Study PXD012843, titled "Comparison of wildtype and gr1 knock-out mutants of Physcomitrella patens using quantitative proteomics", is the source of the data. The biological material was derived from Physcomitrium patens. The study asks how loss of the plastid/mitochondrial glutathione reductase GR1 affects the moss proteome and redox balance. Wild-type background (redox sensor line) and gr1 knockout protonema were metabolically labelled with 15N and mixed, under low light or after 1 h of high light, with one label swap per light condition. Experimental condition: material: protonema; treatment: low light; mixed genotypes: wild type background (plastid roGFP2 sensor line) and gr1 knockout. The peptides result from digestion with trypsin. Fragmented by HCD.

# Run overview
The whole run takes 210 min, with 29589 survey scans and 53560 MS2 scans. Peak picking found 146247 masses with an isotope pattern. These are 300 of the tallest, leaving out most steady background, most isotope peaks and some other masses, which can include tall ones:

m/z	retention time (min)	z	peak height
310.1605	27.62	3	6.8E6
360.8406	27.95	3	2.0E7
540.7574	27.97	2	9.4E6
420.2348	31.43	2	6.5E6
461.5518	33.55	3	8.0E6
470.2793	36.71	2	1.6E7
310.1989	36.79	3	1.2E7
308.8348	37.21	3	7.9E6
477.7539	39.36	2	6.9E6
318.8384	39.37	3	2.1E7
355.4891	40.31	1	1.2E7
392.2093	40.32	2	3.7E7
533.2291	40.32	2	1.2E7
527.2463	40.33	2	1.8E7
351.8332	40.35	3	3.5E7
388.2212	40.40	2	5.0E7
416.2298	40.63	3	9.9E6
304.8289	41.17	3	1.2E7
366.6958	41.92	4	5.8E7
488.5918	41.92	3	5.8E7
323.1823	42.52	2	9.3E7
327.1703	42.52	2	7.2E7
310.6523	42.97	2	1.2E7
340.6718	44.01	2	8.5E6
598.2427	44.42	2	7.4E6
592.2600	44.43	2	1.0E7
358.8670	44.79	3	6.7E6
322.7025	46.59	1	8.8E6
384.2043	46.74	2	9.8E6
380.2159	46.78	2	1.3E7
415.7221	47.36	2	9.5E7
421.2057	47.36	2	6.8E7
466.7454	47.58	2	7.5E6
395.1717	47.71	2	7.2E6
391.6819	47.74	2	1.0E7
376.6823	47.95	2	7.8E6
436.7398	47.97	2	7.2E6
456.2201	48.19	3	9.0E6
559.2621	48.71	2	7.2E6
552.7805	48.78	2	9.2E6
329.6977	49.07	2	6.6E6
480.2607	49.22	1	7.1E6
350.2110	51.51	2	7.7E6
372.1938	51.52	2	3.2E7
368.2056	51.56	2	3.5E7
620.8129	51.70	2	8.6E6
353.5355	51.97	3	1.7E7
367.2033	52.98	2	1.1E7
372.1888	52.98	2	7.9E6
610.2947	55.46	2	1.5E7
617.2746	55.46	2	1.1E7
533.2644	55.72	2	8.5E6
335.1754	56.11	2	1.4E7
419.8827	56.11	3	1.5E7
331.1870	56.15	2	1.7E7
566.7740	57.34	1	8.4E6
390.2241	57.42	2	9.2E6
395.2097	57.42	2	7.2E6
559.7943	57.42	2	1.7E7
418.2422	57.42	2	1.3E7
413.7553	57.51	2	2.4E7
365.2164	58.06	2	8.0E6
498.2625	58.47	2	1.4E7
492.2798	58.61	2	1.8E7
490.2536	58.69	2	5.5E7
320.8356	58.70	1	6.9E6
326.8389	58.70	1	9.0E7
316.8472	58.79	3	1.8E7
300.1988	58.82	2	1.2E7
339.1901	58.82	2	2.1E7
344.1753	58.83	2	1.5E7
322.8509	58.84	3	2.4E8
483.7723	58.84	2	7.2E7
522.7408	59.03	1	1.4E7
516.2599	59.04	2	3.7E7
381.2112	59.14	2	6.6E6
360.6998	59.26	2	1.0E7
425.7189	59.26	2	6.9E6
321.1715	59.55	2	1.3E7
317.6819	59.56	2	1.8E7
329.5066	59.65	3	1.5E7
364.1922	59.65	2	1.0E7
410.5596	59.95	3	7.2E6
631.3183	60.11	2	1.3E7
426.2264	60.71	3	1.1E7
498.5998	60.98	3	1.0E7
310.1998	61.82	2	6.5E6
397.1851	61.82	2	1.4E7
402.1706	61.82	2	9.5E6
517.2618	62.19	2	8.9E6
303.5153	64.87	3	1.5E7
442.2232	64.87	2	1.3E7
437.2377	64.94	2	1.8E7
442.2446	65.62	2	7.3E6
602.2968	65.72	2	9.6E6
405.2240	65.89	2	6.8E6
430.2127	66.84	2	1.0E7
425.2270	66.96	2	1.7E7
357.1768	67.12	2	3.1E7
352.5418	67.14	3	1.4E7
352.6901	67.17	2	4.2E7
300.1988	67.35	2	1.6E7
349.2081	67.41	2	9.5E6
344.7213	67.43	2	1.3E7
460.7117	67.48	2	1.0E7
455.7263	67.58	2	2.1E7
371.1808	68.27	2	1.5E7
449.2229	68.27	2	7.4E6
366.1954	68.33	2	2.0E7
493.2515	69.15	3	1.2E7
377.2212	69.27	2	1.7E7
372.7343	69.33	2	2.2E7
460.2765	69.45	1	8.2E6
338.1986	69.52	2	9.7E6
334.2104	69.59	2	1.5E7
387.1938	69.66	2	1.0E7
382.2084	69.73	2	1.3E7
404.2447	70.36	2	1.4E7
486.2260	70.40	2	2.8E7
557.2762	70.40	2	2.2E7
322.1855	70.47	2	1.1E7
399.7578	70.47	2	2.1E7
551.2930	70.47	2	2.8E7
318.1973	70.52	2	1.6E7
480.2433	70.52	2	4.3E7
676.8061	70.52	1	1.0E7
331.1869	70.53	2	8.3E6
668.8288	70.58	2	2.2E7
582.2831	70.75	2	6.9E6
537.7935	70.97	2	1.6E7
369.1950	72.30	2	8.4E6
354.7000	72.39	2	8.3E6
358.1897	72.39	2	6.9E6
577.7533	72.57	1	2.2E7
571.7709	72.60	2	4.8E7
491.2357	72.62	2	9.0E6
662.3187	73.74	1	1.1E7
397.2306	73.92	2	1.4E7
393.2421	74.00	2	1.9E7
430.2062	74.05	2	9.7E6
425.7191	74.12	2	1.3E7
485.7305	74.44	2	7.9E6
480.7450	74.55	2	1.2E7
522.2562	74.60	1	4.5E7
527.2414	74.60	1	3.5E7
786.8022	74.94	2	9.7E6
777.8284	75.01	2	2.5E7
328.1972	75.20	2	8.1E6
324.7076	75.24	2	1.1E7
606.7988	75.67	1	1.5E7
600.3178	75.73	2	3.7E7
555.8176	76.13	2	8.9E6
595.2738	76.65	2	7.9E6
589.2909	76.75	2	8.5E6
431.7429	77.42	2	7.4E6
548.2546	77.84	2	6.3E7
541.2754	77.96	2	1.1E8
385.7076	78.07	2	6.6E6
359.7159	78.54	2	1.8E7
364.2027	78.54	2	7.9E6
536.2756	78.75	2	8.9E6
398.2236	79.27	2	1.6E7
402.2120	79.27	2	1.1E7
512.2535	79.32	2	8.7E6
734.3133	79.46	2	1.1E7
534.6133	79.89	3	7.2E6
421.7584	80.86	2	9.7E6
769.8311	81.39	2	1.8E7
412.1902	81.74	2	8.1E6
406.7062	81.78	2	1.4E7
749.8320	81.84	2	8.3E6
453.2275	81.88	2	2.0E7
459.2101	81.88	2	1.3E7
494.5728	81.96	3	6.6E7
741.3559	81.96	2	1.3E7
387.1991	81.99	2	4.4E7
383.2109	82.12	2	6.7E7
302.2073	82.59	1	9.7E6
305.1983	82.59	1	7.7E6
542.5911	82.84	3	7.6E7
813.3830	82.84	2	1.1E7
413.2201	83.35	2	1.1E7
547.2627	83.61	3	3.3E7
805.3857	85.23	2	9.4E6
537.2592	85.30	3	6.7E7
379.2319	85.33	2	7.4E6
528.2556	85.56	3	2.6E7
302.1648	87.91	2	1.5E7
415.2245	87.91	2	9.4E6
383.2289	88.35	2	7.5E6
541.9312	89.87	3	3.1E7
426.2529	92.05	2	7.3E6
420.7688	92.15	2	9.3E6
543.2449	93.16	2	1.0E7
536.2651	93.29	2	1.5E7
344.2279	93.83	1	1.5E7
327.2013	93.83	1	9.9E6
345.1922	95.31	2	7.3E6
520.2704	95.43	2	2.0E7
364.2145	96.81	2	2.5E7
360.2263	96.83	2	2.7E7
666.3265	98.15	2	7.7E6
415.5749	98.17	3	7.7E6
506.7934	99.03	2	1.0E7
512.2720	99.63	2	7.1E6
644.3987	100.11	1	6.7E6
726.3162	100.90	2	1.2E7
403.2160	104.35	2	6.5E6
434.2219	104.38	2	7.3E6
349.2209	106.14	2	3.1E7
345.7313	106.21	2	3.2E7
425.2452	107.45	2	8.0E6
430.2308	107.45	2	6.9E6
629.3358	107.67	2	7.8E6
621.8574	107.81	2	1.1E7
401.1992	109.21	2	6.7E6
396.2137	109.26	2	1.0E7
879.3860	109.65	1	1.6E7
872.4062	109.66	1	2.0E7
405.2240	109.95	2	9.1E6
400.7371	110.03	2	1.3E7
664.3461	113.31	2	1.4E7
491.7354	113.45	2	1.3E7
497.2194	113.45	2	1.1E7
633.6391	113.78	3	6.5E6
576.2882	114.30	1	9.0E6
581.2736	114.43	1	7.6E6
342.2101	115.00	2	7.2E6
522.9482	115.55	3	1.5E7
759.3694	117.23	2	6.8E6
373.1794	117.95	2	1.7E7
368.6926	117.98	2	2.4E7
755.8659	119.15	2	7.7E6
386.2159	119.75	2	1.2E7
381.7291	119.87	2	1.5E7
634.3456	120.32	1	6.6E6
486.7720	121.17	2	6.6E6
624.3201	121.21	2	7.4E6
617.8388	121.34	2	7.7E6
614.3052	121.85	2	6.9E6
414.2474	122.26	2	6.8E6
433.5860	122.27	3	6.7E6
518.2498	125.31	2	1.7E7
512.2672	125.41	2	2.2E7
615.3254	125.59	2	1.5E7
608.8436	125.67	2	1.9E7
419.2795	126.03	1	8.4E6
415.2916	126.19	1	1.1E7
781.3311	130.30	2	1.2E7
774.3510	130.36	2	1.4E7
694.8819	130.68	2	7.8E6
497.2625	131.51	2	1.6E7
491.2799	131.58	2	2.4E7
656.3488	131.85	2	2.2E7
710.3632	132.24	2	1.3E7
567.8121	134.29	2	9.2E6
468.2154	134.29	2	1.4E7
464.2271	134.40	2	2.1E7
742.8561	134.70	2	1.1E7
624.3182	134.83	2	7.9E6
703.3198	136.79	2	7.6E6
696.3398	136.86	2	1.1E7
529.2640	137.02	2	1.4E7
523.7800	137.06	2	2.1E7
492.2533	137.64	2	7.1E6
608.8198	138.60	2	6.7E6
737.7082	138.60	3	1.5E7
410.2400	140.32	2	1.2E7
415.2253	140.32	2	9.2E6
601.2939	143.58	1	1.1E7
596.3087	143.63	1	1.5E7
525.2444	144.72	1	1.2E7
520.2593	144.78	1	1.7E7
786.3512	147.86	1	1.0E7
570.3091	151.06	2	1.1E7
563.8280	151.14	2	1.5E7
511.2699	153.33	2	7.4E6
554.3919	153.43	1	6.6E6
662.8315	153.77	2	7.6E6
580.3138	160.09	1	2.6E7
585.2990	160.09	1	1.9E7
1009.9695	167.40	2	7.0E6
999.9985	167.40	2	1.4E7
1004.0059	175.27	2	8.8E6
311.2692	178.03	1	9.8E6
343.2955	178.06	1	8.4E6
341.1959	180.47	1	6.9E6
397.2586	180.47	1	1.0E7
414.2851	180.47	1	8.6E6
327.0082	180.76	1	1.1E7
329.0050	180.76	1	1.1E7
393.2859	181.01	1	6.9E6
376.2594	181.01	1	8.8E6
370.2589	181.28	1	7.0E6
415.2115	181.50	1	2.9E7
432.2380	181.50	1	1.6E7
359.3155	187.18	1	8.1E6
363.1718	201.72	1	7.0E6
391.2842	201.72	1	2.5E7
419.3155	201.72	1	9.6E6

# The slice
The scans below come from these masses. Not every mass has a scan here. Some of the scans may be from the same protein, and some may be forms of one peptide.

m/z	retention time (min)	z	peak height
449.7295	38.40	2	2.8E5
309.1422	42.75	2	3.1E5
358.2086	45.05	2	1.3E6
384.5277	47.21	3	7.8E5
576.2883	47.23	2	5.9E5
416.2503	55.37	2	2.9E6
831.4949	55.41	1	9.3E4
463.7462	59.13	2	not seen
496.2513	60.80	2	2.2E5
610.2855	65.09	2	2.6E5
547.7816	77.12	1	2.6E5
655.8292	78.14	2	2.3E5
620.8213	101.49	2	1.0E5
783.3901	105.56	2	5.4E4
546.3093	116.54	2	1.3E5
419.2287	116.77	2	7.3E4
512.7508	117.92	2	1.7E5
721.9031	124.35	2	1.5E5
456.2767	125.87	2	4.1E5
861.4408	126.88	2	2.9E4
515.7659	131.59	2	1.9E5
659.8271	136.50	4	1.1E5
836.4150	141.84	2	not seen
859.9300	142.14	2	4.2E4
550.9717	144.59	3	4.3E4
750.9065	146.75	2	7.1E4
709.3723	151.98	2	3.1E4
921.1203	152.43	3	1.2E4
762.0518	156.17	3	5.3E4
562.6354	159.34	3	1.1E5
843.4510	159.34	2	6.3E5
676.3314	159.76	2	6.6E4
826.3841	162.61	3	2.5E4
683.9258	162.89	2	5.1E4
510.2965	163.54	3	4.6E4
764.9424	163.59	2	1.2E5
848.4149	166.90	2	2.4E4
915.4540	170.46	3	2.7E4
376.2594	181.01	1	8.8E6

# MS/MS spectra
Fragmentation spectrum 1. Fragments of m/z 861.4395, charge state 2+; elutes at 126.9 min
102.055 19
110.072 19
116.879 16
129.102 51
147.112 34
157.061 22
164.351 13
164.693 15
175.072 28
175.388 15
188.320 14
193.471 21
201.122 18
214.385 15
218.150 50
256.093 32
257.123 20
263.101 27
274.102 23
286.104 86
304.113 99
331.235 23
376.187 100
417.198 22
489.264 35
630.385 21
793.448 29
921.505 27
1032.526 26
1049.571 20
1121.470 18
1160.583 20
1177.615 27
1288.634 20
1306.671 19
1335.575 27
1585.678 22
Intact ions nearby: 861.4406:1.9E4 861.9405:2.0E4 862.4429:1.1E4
Ions assigned: 102.06 = immonium E; 129.10 = y1-H2O; 147.11 = y1; 157.06 = b2-H2O; 175.07 = b2; 201.12 = y2-NH3; 218.15 = y2; 257.12 = int. QQ; 286.10 = b3-H2O; 304.11 = b3; 331.24 = y3; 417.20 = b4; 630.39 = y6; 793.45 = y7; 921.51 = y8; 1032.53 = y9-NH3; 1049.57 = y9; 1160.58 = y10-NH3; 1177.62 = y10; 1288.63 = y11-NH3
Assignment: SSEIQQQQYADLLAK - 0.99

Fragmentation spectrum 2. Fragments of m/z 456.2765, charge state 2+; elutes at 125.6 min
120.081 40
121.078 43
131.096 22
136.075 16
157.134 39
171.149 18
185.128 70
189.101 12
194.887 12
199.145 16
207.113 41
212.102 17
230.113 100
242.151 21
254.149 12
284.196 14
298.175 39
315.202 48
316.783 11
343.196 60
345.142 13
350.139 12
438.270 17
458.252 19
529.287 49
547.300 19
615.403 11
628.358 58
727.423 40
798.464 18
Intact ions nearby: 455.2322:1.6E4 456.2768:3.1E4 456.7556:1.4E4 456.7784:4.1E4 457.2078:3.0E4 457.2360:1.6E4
Ions assigned: 157.13 = a2; 185.13 = b2; 284.20 = b3; 458.25 = y3; 529.29 = y4; 628.36 = y5; 727.42 = y6; 798.46 = y7
Assignment: LAVVAPWR - 0.99

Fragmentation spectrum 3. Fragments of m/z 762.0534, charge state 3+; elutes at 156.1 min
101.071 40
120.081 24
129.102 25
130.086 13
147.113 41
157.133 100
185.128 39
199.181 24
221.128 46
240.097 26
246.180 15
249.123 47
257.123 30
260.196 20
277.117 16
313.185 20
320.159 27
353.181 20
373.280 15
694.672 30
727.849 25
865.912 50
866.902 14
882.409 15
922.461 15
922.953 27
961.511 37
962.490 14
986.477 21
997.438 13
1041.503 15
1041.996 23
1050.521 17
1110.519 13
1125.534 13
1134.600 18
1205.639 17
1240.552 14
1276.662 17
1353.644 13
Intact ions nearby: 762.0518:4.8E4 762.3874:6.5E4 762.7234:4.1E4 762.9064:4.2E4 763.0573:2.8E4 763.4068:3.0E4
Ions assigned: 101.07 = immonium Q; 120.08 = immonium F; 129.10 = y1-H2O; 130.09 = y1-NH3; 147.11 = y1; 157.13 = a2; 185.13 = b2; 246.18 = y2; 257.12 = int. QQ; 277.12 = int. FE; 313.19 = b3; 727.85 = y12++; 865.91 = y14++; 882.41 = y7; 922.46 = y15++; 986.48 = y16++; 997.44 = y8; 1041.50 = y17-H2O++; 1042.00 = y17-NH3++; 1050.52 = y17++; 1125.53 = y9; 1240.55 = y10; 1353.64 = y11
Assignment: AIQQIFETLDKDEQEYSVK - 0.99
Likely co-fragmented peptide: TFAAEEVSSMVLIK/2 at m/z 762.91, with 249.12 = b2; 260.20 = y2; 320.16 = b3; 373.28 = y3; 1134.60 = y10; 1205.64 = y11

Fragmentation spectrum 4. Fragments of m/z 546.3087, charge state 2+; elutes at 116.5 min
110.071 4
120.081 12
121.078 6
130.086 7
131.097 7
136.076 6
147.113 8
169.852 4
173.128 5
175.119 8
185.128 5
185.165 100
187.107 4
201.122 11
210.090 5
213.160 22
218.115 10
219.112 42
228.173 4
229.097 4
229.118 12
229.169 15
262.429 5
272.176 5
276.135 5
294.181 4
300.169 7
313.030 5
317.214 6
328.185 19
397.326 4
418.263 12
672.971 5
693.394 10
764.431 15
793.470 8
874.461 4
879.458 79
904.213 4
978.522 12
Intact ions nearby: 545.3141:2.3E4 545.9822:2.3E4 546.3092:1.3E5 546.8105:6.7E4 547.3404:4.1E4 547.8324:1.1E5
Ions assigned: 120.08 = immonium F; 130.09 = y1-NH3; 147.11 = y1; 185.17 = a2; 213.16 = b2; 219.11 = int. AF; 276.14 = int. FQ; 317.21 = y3; 328.19 = b3; 418.26 = y4; 693.39 = y6; 764.43 = y7; 879.46 = y8; 978.52 = y9
Assignment: LVDAFQTGLK - 0.99

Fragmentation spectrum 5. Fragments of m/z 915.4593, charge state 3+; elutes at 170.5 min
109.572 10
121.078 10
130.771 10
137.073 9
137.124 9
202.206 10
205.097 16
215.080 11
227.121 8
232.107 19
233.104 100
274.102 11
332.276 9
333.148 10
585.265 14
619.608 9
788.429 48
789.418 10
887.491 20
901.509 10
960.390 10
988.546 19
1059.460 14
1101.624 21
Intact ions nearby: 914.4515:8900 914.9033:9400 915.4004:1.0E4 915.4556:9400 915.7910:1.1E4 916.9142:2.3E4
Ions assigned: 274.10 = b3; 788.43 = y7; 887.49 = y8; 960.39 = b10; 988.55 = y9; 1059.46 = b11; 1101.62 = y10
Assignment: GSEVTEGGENVPMENLLTVGQEVTVR - 0.90

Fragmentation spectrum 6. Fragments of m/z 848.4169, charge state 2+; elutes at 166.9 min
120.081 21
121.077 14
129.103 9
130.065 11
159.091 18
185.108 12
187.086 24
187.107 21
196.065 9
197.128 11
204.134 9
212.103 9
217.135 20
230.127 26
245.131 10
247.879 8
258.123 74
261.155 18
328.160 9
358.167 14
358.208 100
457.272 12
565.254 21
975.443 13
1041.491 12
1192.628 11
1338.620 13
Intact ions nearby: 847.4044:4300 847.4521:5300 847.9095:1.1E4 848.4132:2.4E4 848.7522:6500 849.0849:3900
Ions assigned: 129.10 = y1-H2O; 159.09 = immonium W; 187.11 = y2-NH3; 197.13 = int. VP; 204.13 = y2; 212.10 = int. PGG; 217.14 = int. ML-CO; 230.13 = a2; 245.13 = int. ML; 258.12 = b2; 261.16 = y3; 358.21 = y4; 457.27 = y5; 1338.62 = y12
Assignment: AWVEEMLDYTVPGGK via the M+1 peak - 0.90

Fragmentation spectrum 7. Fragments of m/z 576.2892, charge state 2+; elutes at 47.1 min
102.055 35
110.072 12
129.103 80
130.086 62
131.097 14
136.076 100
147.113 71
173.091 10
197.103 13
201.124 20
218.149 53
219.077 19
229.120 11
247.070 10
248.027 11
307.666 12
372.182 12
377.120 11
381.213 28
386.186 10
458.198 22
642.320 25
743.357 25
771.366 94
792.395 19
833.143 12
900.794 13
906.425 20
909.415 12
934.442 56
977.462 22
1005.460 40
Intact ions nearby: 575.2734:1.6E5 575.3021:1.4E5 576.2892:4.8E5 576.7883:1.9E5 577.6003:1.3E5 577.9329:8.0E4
Ions assigned: 102.06 = immonium E; 129.10 = y1-H2O; 130.09 = y1-NH3; 136.08 = immonium Y; 147.11 = y1; 197.10 = b2-NH3; 201.12 = y2-NH3; 218.15 = y2; 381.21 = y3; 386.19 = b7++; 458.20 = b4; 642.32 = b6; 771.37 = b7; 934.44 = b8; 1005.46 = b9
Assignment: GREDAIEYAK - 0.99

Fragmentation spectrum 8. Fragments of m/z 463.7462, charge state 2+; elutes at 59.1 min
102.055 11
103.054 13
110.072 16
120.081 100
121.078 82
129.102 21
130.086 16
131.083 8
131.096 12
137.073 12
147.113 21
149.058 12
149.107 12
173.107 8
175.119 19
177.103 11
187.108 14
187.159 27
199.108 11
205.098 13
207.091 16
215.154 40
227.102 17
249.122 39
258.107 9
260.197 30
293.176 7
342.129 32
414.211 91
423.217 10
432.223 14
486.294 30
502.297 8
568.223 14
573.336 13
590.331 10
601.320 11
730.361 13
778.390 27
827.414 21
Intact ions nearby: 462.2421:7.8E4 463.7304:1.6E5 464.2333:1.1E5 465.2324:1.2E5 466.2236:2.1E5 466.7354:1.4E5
Ions assigned: 102.06 = immonium E; 129.10 = y1-H2O; 130.09 = y1-NH3; 147.11 = y1; 260.20 = y2; 342.13 = int. PED; 414.21 = y7++; 486.29 = y4; 568.22 = int. PEDPE; 601.32 = y5; 730.36 = y6; 827.41 = y7
Assignment: VPEDPEIK - 0.99

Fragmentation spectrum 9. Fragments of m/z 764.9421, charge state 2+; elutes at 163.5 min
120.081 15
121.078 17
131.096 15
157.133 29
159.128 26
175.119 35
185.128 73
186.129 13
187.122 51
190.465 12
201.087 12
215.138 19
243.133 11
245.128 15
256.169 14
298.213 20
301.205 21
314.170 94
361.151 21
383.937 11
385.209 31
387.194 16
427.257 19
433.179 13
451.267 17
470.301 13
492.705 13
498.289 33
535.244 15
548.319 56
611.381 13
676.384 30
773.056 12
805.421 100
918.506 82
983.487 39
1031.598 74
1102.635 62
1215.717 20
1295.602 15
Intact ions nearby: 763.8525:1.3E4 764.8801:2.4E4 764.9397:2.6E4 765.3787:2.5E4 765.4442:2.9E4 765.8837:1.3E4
Ions assigned: 157.13 = a2; 175.12 = y1; 185.13 = b2; 201.09 = int. AE; 215.14 = int. EL-CO; 243.13 = int. EL; 298.21 = int. LAL; 314.17 = b3; 385.21 = int. AELA; 427.26 = b4; 451.27 = y3; 470.30 = a5; 498.29 = b5; 548.32 = y4; 611.38 = b6; 676.38 = y5; 805.42 = y6; 918.51 = y7; 1031.60 = y8; 1102.64 = y9; 1215.72 = y10
Assignment: LAELALLEQPYIR - 0.99

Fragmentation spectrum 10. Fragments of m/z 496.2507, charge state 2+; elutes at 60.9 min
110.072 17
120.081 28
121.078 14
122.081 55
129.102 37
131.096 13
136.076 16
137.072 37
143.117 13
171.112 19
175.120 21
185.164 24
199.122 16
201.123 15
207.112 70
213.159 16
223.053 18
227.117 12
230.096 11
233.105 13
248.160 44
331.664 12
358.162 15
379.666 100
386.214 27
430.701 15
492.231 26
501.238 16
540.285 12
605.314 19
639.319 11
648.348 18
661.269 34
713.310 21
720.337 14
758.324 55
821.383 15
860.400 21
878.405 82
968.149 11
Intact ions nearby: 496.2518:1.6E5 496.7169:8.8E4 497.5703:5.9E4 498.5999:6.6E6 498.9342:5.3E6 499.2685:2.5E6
Ions assigned: 129.10 = y1-H2O; 143.12 = a2; 171.11 = b2; 248.16 = y2; 358.16 = int. DIE; 430.70 = y8-H2O++; 492.23 = y4; 605.31 = y5; 720.34 = y6; 821.38 = y7; 860.40 = y8-H2O; 878.41 = y8
Assignment: IGTDIEDTK - 0.99

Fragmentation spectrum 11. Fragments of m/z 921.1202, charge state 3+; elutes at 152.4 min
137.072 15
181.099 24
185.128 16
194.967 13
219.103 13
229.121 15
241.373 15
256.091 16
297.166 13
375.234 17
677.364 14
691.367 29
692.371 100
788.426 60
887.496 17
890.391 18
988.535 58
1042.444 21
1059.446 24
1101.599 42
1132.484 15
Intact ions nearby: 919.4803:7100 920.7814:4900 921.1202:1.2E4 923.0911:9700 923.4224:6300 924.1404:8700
Ions assigned: 256.09 = b3-H2O; 375.23 = y3; 788.43 = y7; 887.50 = y8; 988.54 = y9; 1042.44 = b11-NH3; 1059.45 = b11
Assignment: GSEVTEGGENVPM[+15.9949]ENLLTVGQEVTVR via the M+1 peak - 0.55; none of these - 0.45

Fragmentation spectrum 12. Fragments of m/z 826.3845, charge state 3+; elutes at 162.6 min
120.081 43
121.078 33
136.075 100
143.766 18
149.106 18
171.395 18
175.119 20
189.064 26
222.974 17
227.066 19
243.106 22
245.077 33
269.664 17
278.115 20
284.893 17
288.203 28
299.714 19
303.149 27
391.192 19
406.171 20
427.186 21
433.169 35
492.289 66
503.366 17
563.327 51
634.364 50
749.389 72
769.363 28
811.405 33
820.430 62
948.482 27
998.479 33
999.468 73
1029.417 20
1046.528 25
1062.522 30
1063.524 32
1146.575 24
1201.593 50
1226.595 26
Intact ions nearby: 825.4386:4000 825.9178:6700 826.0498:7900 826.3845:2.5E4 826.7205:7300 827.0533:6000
Ions assigned: 120.08 = immonium F; 136.08 = immonium Y; 175.12 = y1; 227.07 = b2-H2O; 243.11 = int. NQ; 245.08 = b2; 288.20 = y2; 406.17 = int. YNQ; 427.19 = b4-H2O; 492.29 = y4; 563.33 = y5; 634.36 = y6; 749.39 = y7; 820.43 = y8; 948.48 = y9; 1062.52 = y10; 1063.52 = y10 M+1
Assignment: EDISSFEEGSGIYNQADAAGFIR via the M+1 peak - 0.90

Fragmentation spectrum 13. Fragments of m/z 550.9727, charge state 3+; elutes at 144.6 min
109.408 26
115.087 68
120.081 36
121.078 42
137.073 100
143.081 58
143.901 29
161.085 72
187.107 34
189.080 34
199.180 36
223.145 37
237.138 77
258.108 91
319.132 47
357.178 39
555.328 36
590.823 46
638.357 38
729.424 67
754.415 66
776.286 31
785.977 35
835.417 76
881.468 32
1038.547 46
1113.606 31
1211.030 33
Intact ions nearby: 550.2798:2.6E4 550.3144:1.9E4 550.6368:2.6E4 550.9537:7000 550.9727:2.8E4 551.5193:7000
Ions assigned: 115.09 = a2; 143.08 = b2; 258.11 = b3; 357.18 = b4; 590.82 = y12++; 638.36 = y13-H2O++; 729.42 = y7; 754.42 = y15++
Assignment: AADVLAAAHTAAEVALR via the M+1 peak - 0.90

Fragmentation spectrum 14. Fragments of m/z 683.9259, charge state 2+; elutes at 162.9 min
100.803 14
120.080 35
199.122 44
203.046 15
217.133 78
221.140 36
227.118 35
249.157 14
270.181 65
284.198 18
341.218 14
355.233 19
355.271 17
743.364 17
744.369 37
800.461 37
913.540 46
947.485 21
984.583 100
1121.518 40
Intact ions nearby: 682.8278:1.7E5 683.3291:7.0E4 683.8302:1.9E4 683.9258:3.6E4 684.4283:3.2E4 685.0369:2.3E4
Ions assigned: 270.18 = b3; 284.20 = int. GLI; 355.23 = int. GLIA; 800.46 = y7; 913.54 = y8; 984.58 = y9
Assignment: VGLIAINDGIILR - 0.90

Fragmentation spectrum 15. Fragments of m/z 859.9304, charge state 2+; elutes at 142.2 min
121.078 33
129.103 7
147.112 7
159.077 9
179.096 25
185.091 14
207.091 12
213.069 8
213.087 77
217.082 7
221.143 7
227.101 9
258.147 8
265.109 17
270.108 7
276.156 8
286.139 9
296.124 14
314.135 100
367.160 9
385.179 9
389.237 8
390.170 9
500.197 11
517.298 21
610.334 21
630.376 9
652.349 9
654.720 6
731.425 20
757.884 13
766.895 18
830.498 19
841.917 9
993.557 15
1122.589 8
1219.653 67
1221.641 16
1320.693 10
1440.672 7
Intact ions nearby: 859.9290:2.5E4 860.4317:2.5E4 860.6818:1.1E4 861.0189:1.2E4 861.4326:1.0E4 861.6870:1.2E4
Ions assigned: 129.10 = y1-H2O; 147.11 = y1; 159.08 = a2; 185.09 = int. PD-CO; 213.09 = int. PD; 217.08 = int. DT; 227.10 = int. PE; 258.15 = y2-H2O; 276.16 = y2; 296.12 = int. PDT-H2O; 314.14 = int. PDT; 389.24 = y3; 500.20 = b5; 517.30 = y4; 610.33 = y10++; 630.38 = y5; 652.35 = y11-NH3++; 731.43 = y6; 757.88 = y13-H2O++; 766.90 = y13++; 830.50 = y7; 993.56 = y8; 1122.59 = y9; 1219.65 = y10; 1320.69 = y11
Assignment: DAPDTPEYVTIQIEK - 0.99

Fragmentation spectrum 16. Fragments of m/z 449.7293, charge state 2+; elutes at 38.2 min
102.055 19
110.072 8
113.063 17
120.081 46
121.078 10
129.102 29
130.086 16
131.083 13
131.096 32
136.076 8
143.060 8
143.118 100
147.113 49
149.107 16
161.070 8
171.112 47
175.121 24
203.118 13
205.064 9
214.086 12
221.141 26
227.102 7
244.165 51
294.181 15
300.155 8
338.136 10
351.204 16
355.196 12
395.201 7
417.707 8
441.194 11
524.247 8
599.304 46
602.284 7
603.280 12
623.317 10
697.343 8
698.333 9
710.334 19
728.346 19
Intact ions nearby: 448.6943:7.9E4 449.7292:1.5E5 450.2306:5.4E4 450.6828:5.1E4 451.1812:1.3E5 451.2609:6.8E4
Ions assigned: 102.06 = immonium E; 129.10 = y1-H2O; 130.09 = y1-NH3; 143.12 = a2; 147.11 = y1; 171.11 = b2; 227.10 = int. EP; 244.17 = y2; 300.16 = b3; 355.20 = y3-H2O; 599.30 = y5; 710.33 = y6-H2O; 728.35 = y6
Assignment: AVEPEEPK - 0.95

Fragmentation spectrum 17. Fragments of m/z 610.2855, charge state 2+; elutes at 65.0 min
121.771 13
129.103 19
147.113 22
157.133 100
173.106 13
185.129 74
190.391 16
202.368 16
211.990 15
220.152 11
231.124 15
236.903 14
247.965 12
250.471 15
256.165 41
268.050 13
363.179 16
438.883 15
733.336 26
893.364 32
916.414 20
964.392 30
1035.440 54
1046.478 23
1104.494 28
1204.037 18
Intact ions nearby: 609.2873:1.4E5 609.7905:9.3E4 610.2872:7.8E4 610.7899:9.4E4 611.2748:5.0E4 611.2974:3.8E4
Ions assigned: 129.10 = y1-H2O; 147.11 = y1; 157.13 = a2; 185.13 = b2; 256.17 = b3; 733.34 = y6; 893.36 = y7; 964.39 = y8; 1035.44 = y9
Assignment: ALAAC[+57.0215]DNDLEK - 0.75; ALAAC[+57.0215]DNDIEK - 0.20
I/L variants: identical fragment masses.

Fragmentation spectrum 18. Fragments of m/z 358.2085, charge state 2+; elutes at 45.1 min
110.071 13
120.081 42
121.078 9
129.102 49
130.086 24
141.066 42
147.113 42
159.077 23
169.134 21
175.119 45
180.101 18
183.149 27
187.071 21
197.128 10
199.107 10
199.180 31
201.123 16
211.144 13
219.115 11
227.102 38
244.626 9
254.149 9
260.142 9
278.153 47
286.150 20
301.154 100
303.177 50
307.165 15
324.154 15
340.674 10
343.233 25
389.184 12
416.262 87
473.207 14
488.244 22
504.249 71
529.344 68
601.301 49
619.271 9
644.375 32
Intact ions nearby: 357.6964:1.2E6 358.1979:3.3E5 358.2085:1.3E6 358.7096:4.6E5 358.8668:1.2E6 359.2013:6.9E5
Ions assigned: 159.08 = a2; 175.12 = y1; 187.07 = b2; 286.15 = y3-NH3; 303.18 = y3; 416.26 = y4; 529.34 = y5
Assignment: DALIAGR - 0.70; none of these - 0.30

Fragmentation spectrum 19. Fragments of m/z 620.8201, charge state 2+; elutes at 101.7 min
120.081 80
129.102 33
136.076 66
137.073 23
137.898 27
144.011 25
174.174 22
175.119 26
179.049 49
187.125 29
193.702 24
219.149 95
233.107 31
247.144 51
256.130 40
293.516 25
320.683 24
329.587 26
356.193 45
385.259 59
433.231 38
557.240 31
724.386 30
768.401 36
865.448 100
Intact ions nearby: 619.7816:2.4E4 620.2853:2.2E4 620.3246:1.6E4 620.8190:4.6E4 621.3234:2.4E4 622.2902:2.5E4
Ions assigned: 120.08 = immonium F; 175.12 = y1; 219.15 = a2; 247.14 = b2; 356.19 = y7++; 385.26 = y3; 433.23 = y9++; 768.40 = y8; 865.45 = y9
Assignment: FVEPGPGGDPIR - 0.95

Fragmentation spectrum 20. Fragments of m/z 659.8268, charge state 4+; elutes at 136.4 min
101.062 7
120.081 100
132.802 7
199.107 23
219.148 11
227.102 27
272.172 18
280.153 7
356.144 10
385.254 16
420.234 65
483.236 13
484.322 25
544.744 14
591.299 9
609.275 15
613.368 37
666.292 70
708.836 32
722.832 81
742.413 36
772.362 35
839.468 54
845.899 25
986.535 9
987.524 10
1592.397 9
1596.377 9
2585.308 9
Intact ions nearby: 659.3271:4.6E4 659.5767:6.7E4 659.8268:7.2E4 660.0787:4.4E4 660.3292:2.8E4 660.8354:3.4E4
Ions assigned: 120.08 = immonium F; 272.17 = y2; 385.25 = y3; 484.32 = y4; 839.47 = y16++
Assignment: TFTM[+15.9949]EGSGMKSKNGELPPDAGVIPR via the M+1 peak - 0.35; TFTMEGSGM[+15.9949]KSKNGELPPDAGVIPR via the M+1 peak - 0.20; none of these - 0.45
The peaks do not settle the modification site.

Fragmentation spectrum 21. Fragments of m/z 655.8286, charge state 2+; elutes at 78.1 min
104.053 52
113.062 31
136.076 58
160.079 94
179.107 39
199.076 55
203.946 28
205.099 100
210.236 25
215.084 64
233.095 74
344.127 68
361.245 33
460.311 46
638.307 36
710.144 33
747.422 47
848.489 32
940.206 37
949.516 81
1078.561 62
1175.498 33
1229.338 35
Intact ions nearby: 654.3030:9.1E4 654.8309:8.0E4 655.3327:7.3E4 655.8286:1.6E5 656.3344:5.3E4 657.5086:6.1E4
Ions assigned: 104.05 = immonium M; 205.10 = a2; 215.08 = b2-H2O; 233.10 = b2; 344.13 = b3-H2O; 361.25 = y3; 460.31 = y4; 747.42 = y7; 949.52 = y9; 1078.56 = y10
Assignment: MTETTTGEVTLK - 0.99

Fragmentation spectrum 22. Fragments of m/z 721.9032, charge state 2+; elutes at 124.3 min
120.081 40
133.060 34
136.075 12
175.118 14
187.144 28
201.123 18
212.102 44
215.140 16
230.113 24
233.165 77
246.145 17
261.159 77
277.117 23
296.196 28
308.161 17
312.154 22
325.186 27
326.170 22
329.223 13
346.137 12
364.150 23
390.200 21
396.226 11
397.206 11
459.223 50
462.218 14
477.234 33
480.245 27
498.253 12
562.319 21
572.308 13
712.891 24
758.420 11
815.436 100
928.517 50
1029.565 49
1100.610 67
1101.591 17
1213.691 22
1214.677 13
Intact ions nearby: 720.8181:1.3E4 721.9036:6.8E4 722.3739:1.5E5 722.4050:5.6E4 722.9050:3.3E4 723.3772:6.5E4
Ions assigned: 175.12 = y1; 187.14 = int. TI-CO; 212.10 = b2-H2O; 215.14 = int. TI; 230.11 = b2; 325.19 = b3-H2O; 326.17 = b3-NH3; 396.23 = b4-H2O; 397.21 = b4-NH3; 498.25 = b5-NH3; 712.89 = precursor-H2O++; 758.42 = y6; 815.44 = y7; 928.52 = y8; 1029.57 = y9; 1100.61 = y10; 1213.69 = y11
Assignment: QTIATLGENIQVR - 0.99

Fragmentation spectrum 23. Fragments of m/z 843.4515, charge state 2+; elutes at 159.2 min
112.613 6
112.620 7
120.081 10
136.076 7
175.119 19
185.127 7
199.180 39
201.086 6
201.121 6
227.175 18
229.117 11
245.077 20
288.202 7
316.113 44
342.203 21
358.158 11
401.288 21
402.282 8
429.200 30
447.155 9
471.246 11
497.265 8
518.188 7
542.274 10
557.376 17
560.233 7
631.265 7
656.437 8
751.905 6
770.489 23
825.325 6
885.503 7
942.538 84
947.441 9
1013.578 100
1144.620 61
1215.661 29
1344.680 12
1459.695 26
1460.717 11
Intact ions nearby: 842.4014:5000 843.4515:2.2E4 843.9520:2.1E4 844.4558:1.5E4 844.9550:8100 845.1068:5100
Ions assigned: 175.12 = y1; 199.18 = a2; 201.09 = int. EA; 201.12 = int. LD-CO; 227.18 = b2; 229.12 = int. LD; 245.08 = int. DE; 288.20 = y2; 316.11 = int. DEA; 342.20 = b3; 358.16 = int. LDE; 401.29 = y3; 429.20 = int. LDEA; 447.16 = int. DEAM; 471.25 = b4; 542.27 = b5; 557.38 = y5; 656.44 = y6; 770.49 = y7; 885.50 = y8; 942.54 = y9; 1013.58 = y10; 1144.62 = y11; 1215.66 = y12; 1344.68 = y13; 1459.70 = y14
Assignment: LLDEAMAGDNVGVLLR - 0.99

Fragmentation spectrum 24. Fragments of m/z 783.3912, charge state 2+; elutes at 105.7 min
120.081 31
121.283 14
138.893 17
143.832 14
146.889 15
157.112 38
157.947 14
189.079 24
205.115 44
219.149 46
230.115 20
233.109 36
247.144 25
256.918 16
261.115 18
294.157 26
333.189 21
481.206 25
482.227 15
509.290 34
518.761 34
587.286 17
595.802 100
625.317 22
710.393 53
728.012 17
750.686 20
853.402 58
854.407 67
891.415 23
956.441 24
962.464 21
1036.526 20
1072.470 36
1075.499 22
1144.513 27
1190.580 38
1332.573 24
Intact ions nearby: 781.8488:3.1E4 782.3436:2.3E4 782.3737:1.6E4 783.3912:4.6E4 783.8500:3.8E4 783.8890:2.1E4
Against scan 19, this peptide measures about 325.14 Da heavier. Shared peaks include scan 19's b2. Shifted by that mass, divided by the ion's charge: that scan's y3 to 710.39 (y6 here), y7++ to 518.76 (y10++ here), y9 to 1190.58 (y12 here), y9++ to 595.80 (y12++ here).
Ions assigned: 120.08 = immonium F; 219.15 = a2; 230.12 = y2; 247.14 = b2; 481.21 = int. PGPGGD; 518.76 = y10++; 587.29 = y12-NH3++; 595.80 = y12++; 710.39 = y6; 1036.53 = y10; 1190.58 = y12
Assignment: FVEPGPGGDPIRNPN - 0.85; none of these - 0.15

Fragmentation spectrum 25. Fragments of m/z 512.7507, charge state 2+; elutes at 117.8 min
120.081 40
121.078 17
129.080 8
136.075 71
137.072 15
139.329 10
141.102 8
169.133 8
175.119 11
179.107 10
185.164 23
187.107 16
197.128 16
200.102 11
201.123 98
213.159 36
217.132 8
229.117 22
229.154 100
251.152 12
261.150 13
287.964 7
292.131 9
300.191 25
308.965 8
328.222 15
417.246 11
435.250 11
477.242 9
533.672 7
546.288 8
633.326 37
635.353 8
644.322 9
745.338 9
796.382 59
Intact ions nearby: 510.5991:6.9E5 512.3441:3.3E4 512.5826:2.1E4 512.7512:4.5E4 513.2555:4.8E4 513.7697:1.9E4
Ions assigned: 136.08 = immonium Y; 175.12 = y1; 201.12 = a2; 229.12 = b2; 417.25 = y3; 546.29 = y4; 633.33 = y5; 796.38 = y6
Assignment: DLYSEIER - 0.99

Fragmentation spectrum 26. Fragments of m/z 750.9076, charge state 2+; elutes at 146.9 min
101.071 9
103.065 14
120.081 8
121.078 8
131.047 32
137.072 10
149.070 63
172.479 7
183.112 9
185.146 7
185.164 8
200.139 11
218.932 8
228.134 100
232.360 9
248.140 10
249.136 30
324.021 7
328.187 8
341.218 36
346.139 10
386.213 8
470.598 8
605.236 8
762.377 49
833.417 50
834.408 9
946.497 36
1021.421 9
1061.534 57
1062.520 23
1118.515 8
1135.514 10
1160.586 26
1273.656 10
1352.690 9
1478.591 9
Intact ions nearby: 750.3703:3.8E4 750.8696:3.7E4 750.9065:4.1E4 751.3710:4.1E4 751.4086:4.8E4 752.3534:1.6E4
Ions assigned: 200.14 = a2; 228.13 = b2; 328.19 = int. LVD; 341.22 = b3; 762.38 = y7; 833.42 = y8; 946.50 = y9; 1061.53 = y10; 1160.59 = y11; 1273.66 = y12
Assignment: LNLVDLAGSENISR - 0.90

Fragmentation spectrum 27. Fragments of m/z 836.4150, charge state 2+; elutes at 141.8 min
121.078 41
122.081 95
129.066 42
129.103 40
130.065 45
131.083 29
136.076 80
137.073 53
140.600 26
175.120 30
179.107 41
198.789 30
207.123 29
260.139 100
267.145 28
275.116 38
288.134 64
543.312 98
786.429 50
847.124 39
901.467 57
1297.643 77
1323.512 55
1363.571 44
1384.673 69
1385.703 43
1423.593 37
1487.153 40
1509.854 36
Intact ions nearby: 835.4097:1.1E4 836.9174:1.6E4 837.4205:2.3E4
Ions assigned: 129.10 = y1-H2O; 260.14 = a2; 288.13 = b2; 543.31 = y5; 786.43 = y8; 901.47 = y9; 1297.64 = y13; 1384.67 = y14
Assignment: TWSPDALDATAPGLEK - 0.90

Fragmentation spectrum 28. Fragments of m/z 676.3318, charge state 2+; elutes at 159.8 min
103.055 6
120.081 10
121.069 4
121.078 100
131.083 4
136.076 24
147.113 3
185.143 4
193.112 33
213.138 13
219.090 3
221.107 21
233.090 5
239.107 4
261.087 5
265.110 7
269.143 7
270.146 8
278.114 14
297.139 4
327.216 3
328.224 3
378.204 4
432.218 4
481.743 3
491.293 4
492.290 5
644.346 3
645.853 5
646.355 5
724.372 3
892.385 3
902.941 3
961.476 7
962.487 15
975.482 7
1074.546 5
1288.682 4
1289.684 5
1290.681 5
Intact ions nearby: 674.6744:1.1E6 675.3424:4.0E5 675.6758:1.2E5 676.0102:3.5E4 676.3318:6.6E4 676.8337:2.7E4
Ions assigned: 136.08 = immonium Y; 147.11 = y1; 261.09 = b2-NH3; 278.11 = b2; 646.36 = y5; 975.48 = y8; 1074.55 = y9
Assignment: YNVDDVAEWLK - 0.80; none of these - 0.20

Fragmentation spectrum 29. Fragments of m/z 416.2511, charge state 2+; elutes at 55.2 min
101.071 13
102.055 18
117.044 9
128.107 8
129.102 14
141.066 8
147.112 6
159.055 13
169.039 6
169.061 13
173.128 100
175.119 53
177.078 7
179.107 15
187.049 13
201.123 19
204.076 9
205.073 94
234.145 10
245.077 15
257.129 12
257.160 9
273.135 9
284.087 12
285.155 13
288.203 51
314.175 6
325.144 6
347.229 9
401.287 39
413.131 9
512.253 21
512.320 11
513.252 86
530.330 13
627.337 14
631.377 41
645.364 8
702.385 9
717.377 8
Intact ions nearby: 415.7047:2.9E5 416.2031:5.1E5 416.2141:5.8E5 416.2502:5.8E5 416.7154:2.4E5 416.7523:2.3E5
Ions assigned: 129.10 = y1-H2O; 147.11 = y1; 173.13 = a2; 201.12 = b2; 234.15 = y2; 285.16 = int. VGAG; 347.23 = y3; 631.38 = y7
Assignment: TVGAGVISK - 0.98

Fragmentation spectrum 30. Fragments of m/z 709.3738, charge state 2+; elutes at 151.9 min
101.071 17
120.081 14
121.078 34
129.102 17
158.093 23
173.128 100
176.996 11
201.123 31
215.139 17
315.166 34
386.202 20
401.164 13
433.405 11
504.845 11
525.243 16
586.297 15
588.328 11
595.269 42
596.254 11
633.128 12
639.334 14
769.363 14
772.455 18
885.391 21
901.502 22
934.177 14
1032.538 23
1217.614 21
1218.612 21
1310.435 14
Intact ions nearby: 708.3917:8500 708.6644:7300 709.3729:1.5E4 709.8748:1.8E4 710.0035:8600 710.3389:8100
Ions assigned: 101.07 = immonium Q; 129.10 = y1-H2O; 173.13 = a2; 201.12 = b2; 315.17 = b3; 386.20 = b4; 588.33 = y5; 772.46 = y7; 901.50 = y8; 1032.54 = y9; 1217.61 = y11; 1218.61 = y11 M+1
Assignment: TVNAMELAQEALK - 0.99

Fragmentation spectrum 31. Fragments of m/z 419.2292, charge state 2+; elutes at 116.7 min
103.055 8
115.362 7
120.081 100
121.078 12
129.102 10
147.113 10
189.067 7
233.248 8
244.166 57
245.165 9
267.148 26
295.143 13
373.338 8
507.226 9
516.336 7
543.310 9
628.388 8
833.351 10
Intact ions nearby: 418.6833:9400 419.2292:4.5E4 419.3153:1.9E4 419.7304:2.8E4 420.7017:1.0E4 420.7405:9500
Ions assigned: 120.08 = immonium F; 129.10 = y1-H2O; 147.11 = y1; 244.17 = y2; 267.15 = a2; 295.14 = b2; 543.31 = y5
Assignment: FFALDPK - 0.90

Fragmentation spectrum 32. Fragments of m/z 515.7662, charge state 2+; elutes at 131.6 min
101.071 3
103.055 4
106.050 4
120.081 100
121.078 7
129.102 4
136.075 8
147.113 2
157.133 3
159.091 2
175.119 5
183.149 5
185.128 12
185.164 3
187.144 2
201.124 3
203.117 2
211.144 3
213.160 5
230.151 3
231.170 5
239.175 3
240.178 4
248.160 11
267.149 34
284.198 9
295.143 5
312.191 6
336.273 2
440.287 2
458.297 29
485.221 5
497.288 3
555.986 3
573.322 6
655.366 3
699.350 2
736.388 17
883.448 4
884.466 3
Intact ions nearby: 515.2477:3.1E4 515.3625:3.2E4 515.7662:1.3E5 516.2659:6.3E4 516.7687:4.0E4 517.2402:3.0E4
Ions assigned: 120.08 = immonium F; 129.10 = y1-H2O; 136.08 = immonium Y; 147.11 = y1; 183.15 = int. PI-CO; 211.14 = int. PI; 230.15 = y2-H2O; 248.16 = y2; 267.15 = a2; 295.14 = b2; 312.19 = int. PIT; 440.29 = y4-H2O; 458.30 = y4; 573.32 = y5; 736.39 = y6; 883.45 = y7
Assignment: FFYDPITK - 0.99

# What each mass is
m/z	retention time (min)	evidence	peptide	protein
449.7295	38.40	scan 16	AVEPEEPK	EFTS
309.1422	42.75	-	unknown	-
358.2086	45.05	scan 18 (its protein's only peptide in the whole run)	DALIAGR (uncertain)	Spatacsin C-terminal domain-containing protein (A0A2K1KBQ7), if the peptide is right (rests on one peptide)
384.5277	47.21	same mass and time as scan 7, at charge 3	GREDAIEYAK	argininosuccinate synthase (A0A2K1LAQ9)
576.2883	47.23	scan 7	GREDAIEYAK	argininosuccinate synthase (A0A2K1LAQ9)
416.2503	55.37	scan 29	TVGAGVISK	Elongation factor Tu (A0A2K1LBF5)
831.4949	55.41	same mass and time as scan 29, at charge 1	TVGAGVISK	Elongation factor Tu (A0A2K1LBF5)
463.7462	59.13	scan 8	VPEDPEIK	ERBB-3 BINDING PROTEIN 1 (A9TMB0)
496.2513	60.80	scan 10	IGTDIEDTK	Farnesyl diphosphate synthase (A9SPQ1)
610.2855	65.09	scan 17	ALAAC[+57.0215]DNDLEK (I or L uncertain)	EFTS
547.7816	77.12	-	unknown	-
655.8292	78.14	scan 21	MTETTTGEVTLK	argininosuccinate synthase (A0A2K1LAQ9)
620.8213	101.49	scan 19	FVEPGPGGDPIR	magnesium chelatase (A0A2K1JYZ2)
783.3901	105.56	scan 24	FVEPGPGGDPIRNPN	magnesium chelatase (A0A2K1JYZ2)
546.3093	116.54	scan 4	LVDAFQTGLK	Kinesin motor domain-containing protein (A0A2K1ICI5)
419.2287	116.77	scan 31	FFALDPK	argininosuccinate synthase (A0A2K1LAQ9)
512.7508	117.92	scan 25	DLYSEIER	Kinesin motor domain-containing protein (A0A2K1ICI5)
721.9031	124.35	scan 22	QTIATLGENIQVR	EFTS
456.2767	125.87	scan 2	LAVVAPWR	argininosuccinate synthase (A0A2K1LAQ9)
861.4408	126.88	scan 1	SSEIQQQQYADLLAK	Kinesin motor domain-containing protein (A0A2K1ICI5)
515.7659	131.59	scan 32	FFYDPITK	magnesium chelatase (A0A2K1JYZ2)
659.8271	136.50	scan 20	TFTM[+15.9949]EGSGMKSKNGELPPDAGVIPR via the M+1 peak (only a guess)	Kinesin motor domain-containing protein (A0A2K1ICI5), if the peptide is right
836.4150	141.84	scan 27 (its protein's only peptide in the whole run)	TWSPDALDATAPGLEK	Xylulose kinase (A0A7I4AKE4) (rests on one peptide)
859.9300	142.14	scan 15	DAPDTPEYVTIQIEK	argininosuccinate synthase (A0A2K1LAQ9)
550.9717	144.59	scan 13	AADVLAAAHTAAEVALR via the M+1 peak	ERBB-3 BINDING PROTEIN 1 (A9TMB0)
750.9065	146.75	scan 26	LNLVDLAGSENISR	Kinesin motor domain-containing protein (A0A2K1ICI5)
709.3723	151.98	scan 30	TVNAMELAQEALK	Acetylornithine deacetylase (A9RKM4)
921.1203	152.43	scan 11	GSEVTEGGENVPM[+15.9949]ENLLTVGQEVTVR via the M+1 peak (uncertain)	EFTS, if the peptide is right
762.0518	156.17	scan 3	AIQQIFETLDKDEQEYSVK	Kinesin motor domain-containing protein (A0A2K1ICI5)
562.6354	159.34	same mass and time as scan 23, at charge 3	LLDEAMAGDNVGVLLR	Elongation factor Tu (A0A2K1LBF5)
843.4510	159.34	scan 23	LLDEAMAGDNVGVLLR	Elongation factor Tu (A0A2K1LBF5)
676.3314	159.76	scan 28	YNVDDVAEWLK (uncertain)	Acetylornithine deacetylase (A9RKM4), if the peptide is right
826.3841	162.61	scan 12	EDISSFEEGSGIYNQADAAGFIR via the M+1 peak	argininosuccinate synthase (A0A2K1LAQ9)
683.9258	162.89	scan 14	VGLIAINDGIILR	Farnesyl diphosphate synthase (A9SPQ1)
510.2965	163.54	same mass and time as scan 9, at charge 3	LAELALLEQPYIR	EFTS
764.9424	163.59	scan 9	LAELALLEQPYIR	EFTS
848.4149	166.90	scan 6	AWVEEMLDYTVPGGK via the M+1 peak	Farnesyl diphosphate synthase (A9SPQ1)
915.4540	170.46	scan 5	GSEVTEGGENVPMENLLTVGQEVTVR	EFTS
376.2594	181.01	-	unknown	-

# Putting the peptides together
- Scans 1, 3, 4, 25 and 26: 5 peptides of Kinesin motor domain-containing protein (LOC112278033, A0A2K1ICI5). These scans cover residues 153-171, 281-294, 397-404, 459-473 and 557-566 of its 1035 residues. Scan 20 may belong here too.
- Scans 2, 7, 12, 15, 21 and 31: 6 peptides of argininosuccinate synthase (LOC112286250, A0A2K1LAQ9). These scans cover residues 214-228, 234-243, 293-307, 414-425 and 445-467 of its 483 residues.
- Scans 5, 9, 16, 17 and 22: 5 peptides of Elongation factor Ts, mitochondrial (EFTS, A0A7I4DAG0). These scans cover residues 297-322, 582-589, 745-757, 860-870 and 1011-1023 of its 1053 residues. Scan 11 may belong here too.
- Scans 6, 10 and 14: 3 peptides of Farnesyl diphosphate synthase (LOC112276317, A9SPQ1). These scans cover residues 50-64, 131-143 and 265-273 of its 360 residues.
- Scans 8 and 13: 2 peptides of ERBB-3 BINDING PROTEIN 1 (LOC112285021, A9TMB0). These scans cover residues 138-154 and 343-350 of its 399 residues.
- Scans 19, 24 and 32: 3 peptides of magnesium chelatase (LOC112287734, A0A2K1JYZ2). These scans cover residues 411-418 and 1005-1019 of its 1420 residues.
- Scans 23 and 29: 2 peptides of Elongation factor Tu (LOC112286856, A0A2K1LBF5). These scans cover residues 341-356 and 464-472 of its 475 residues.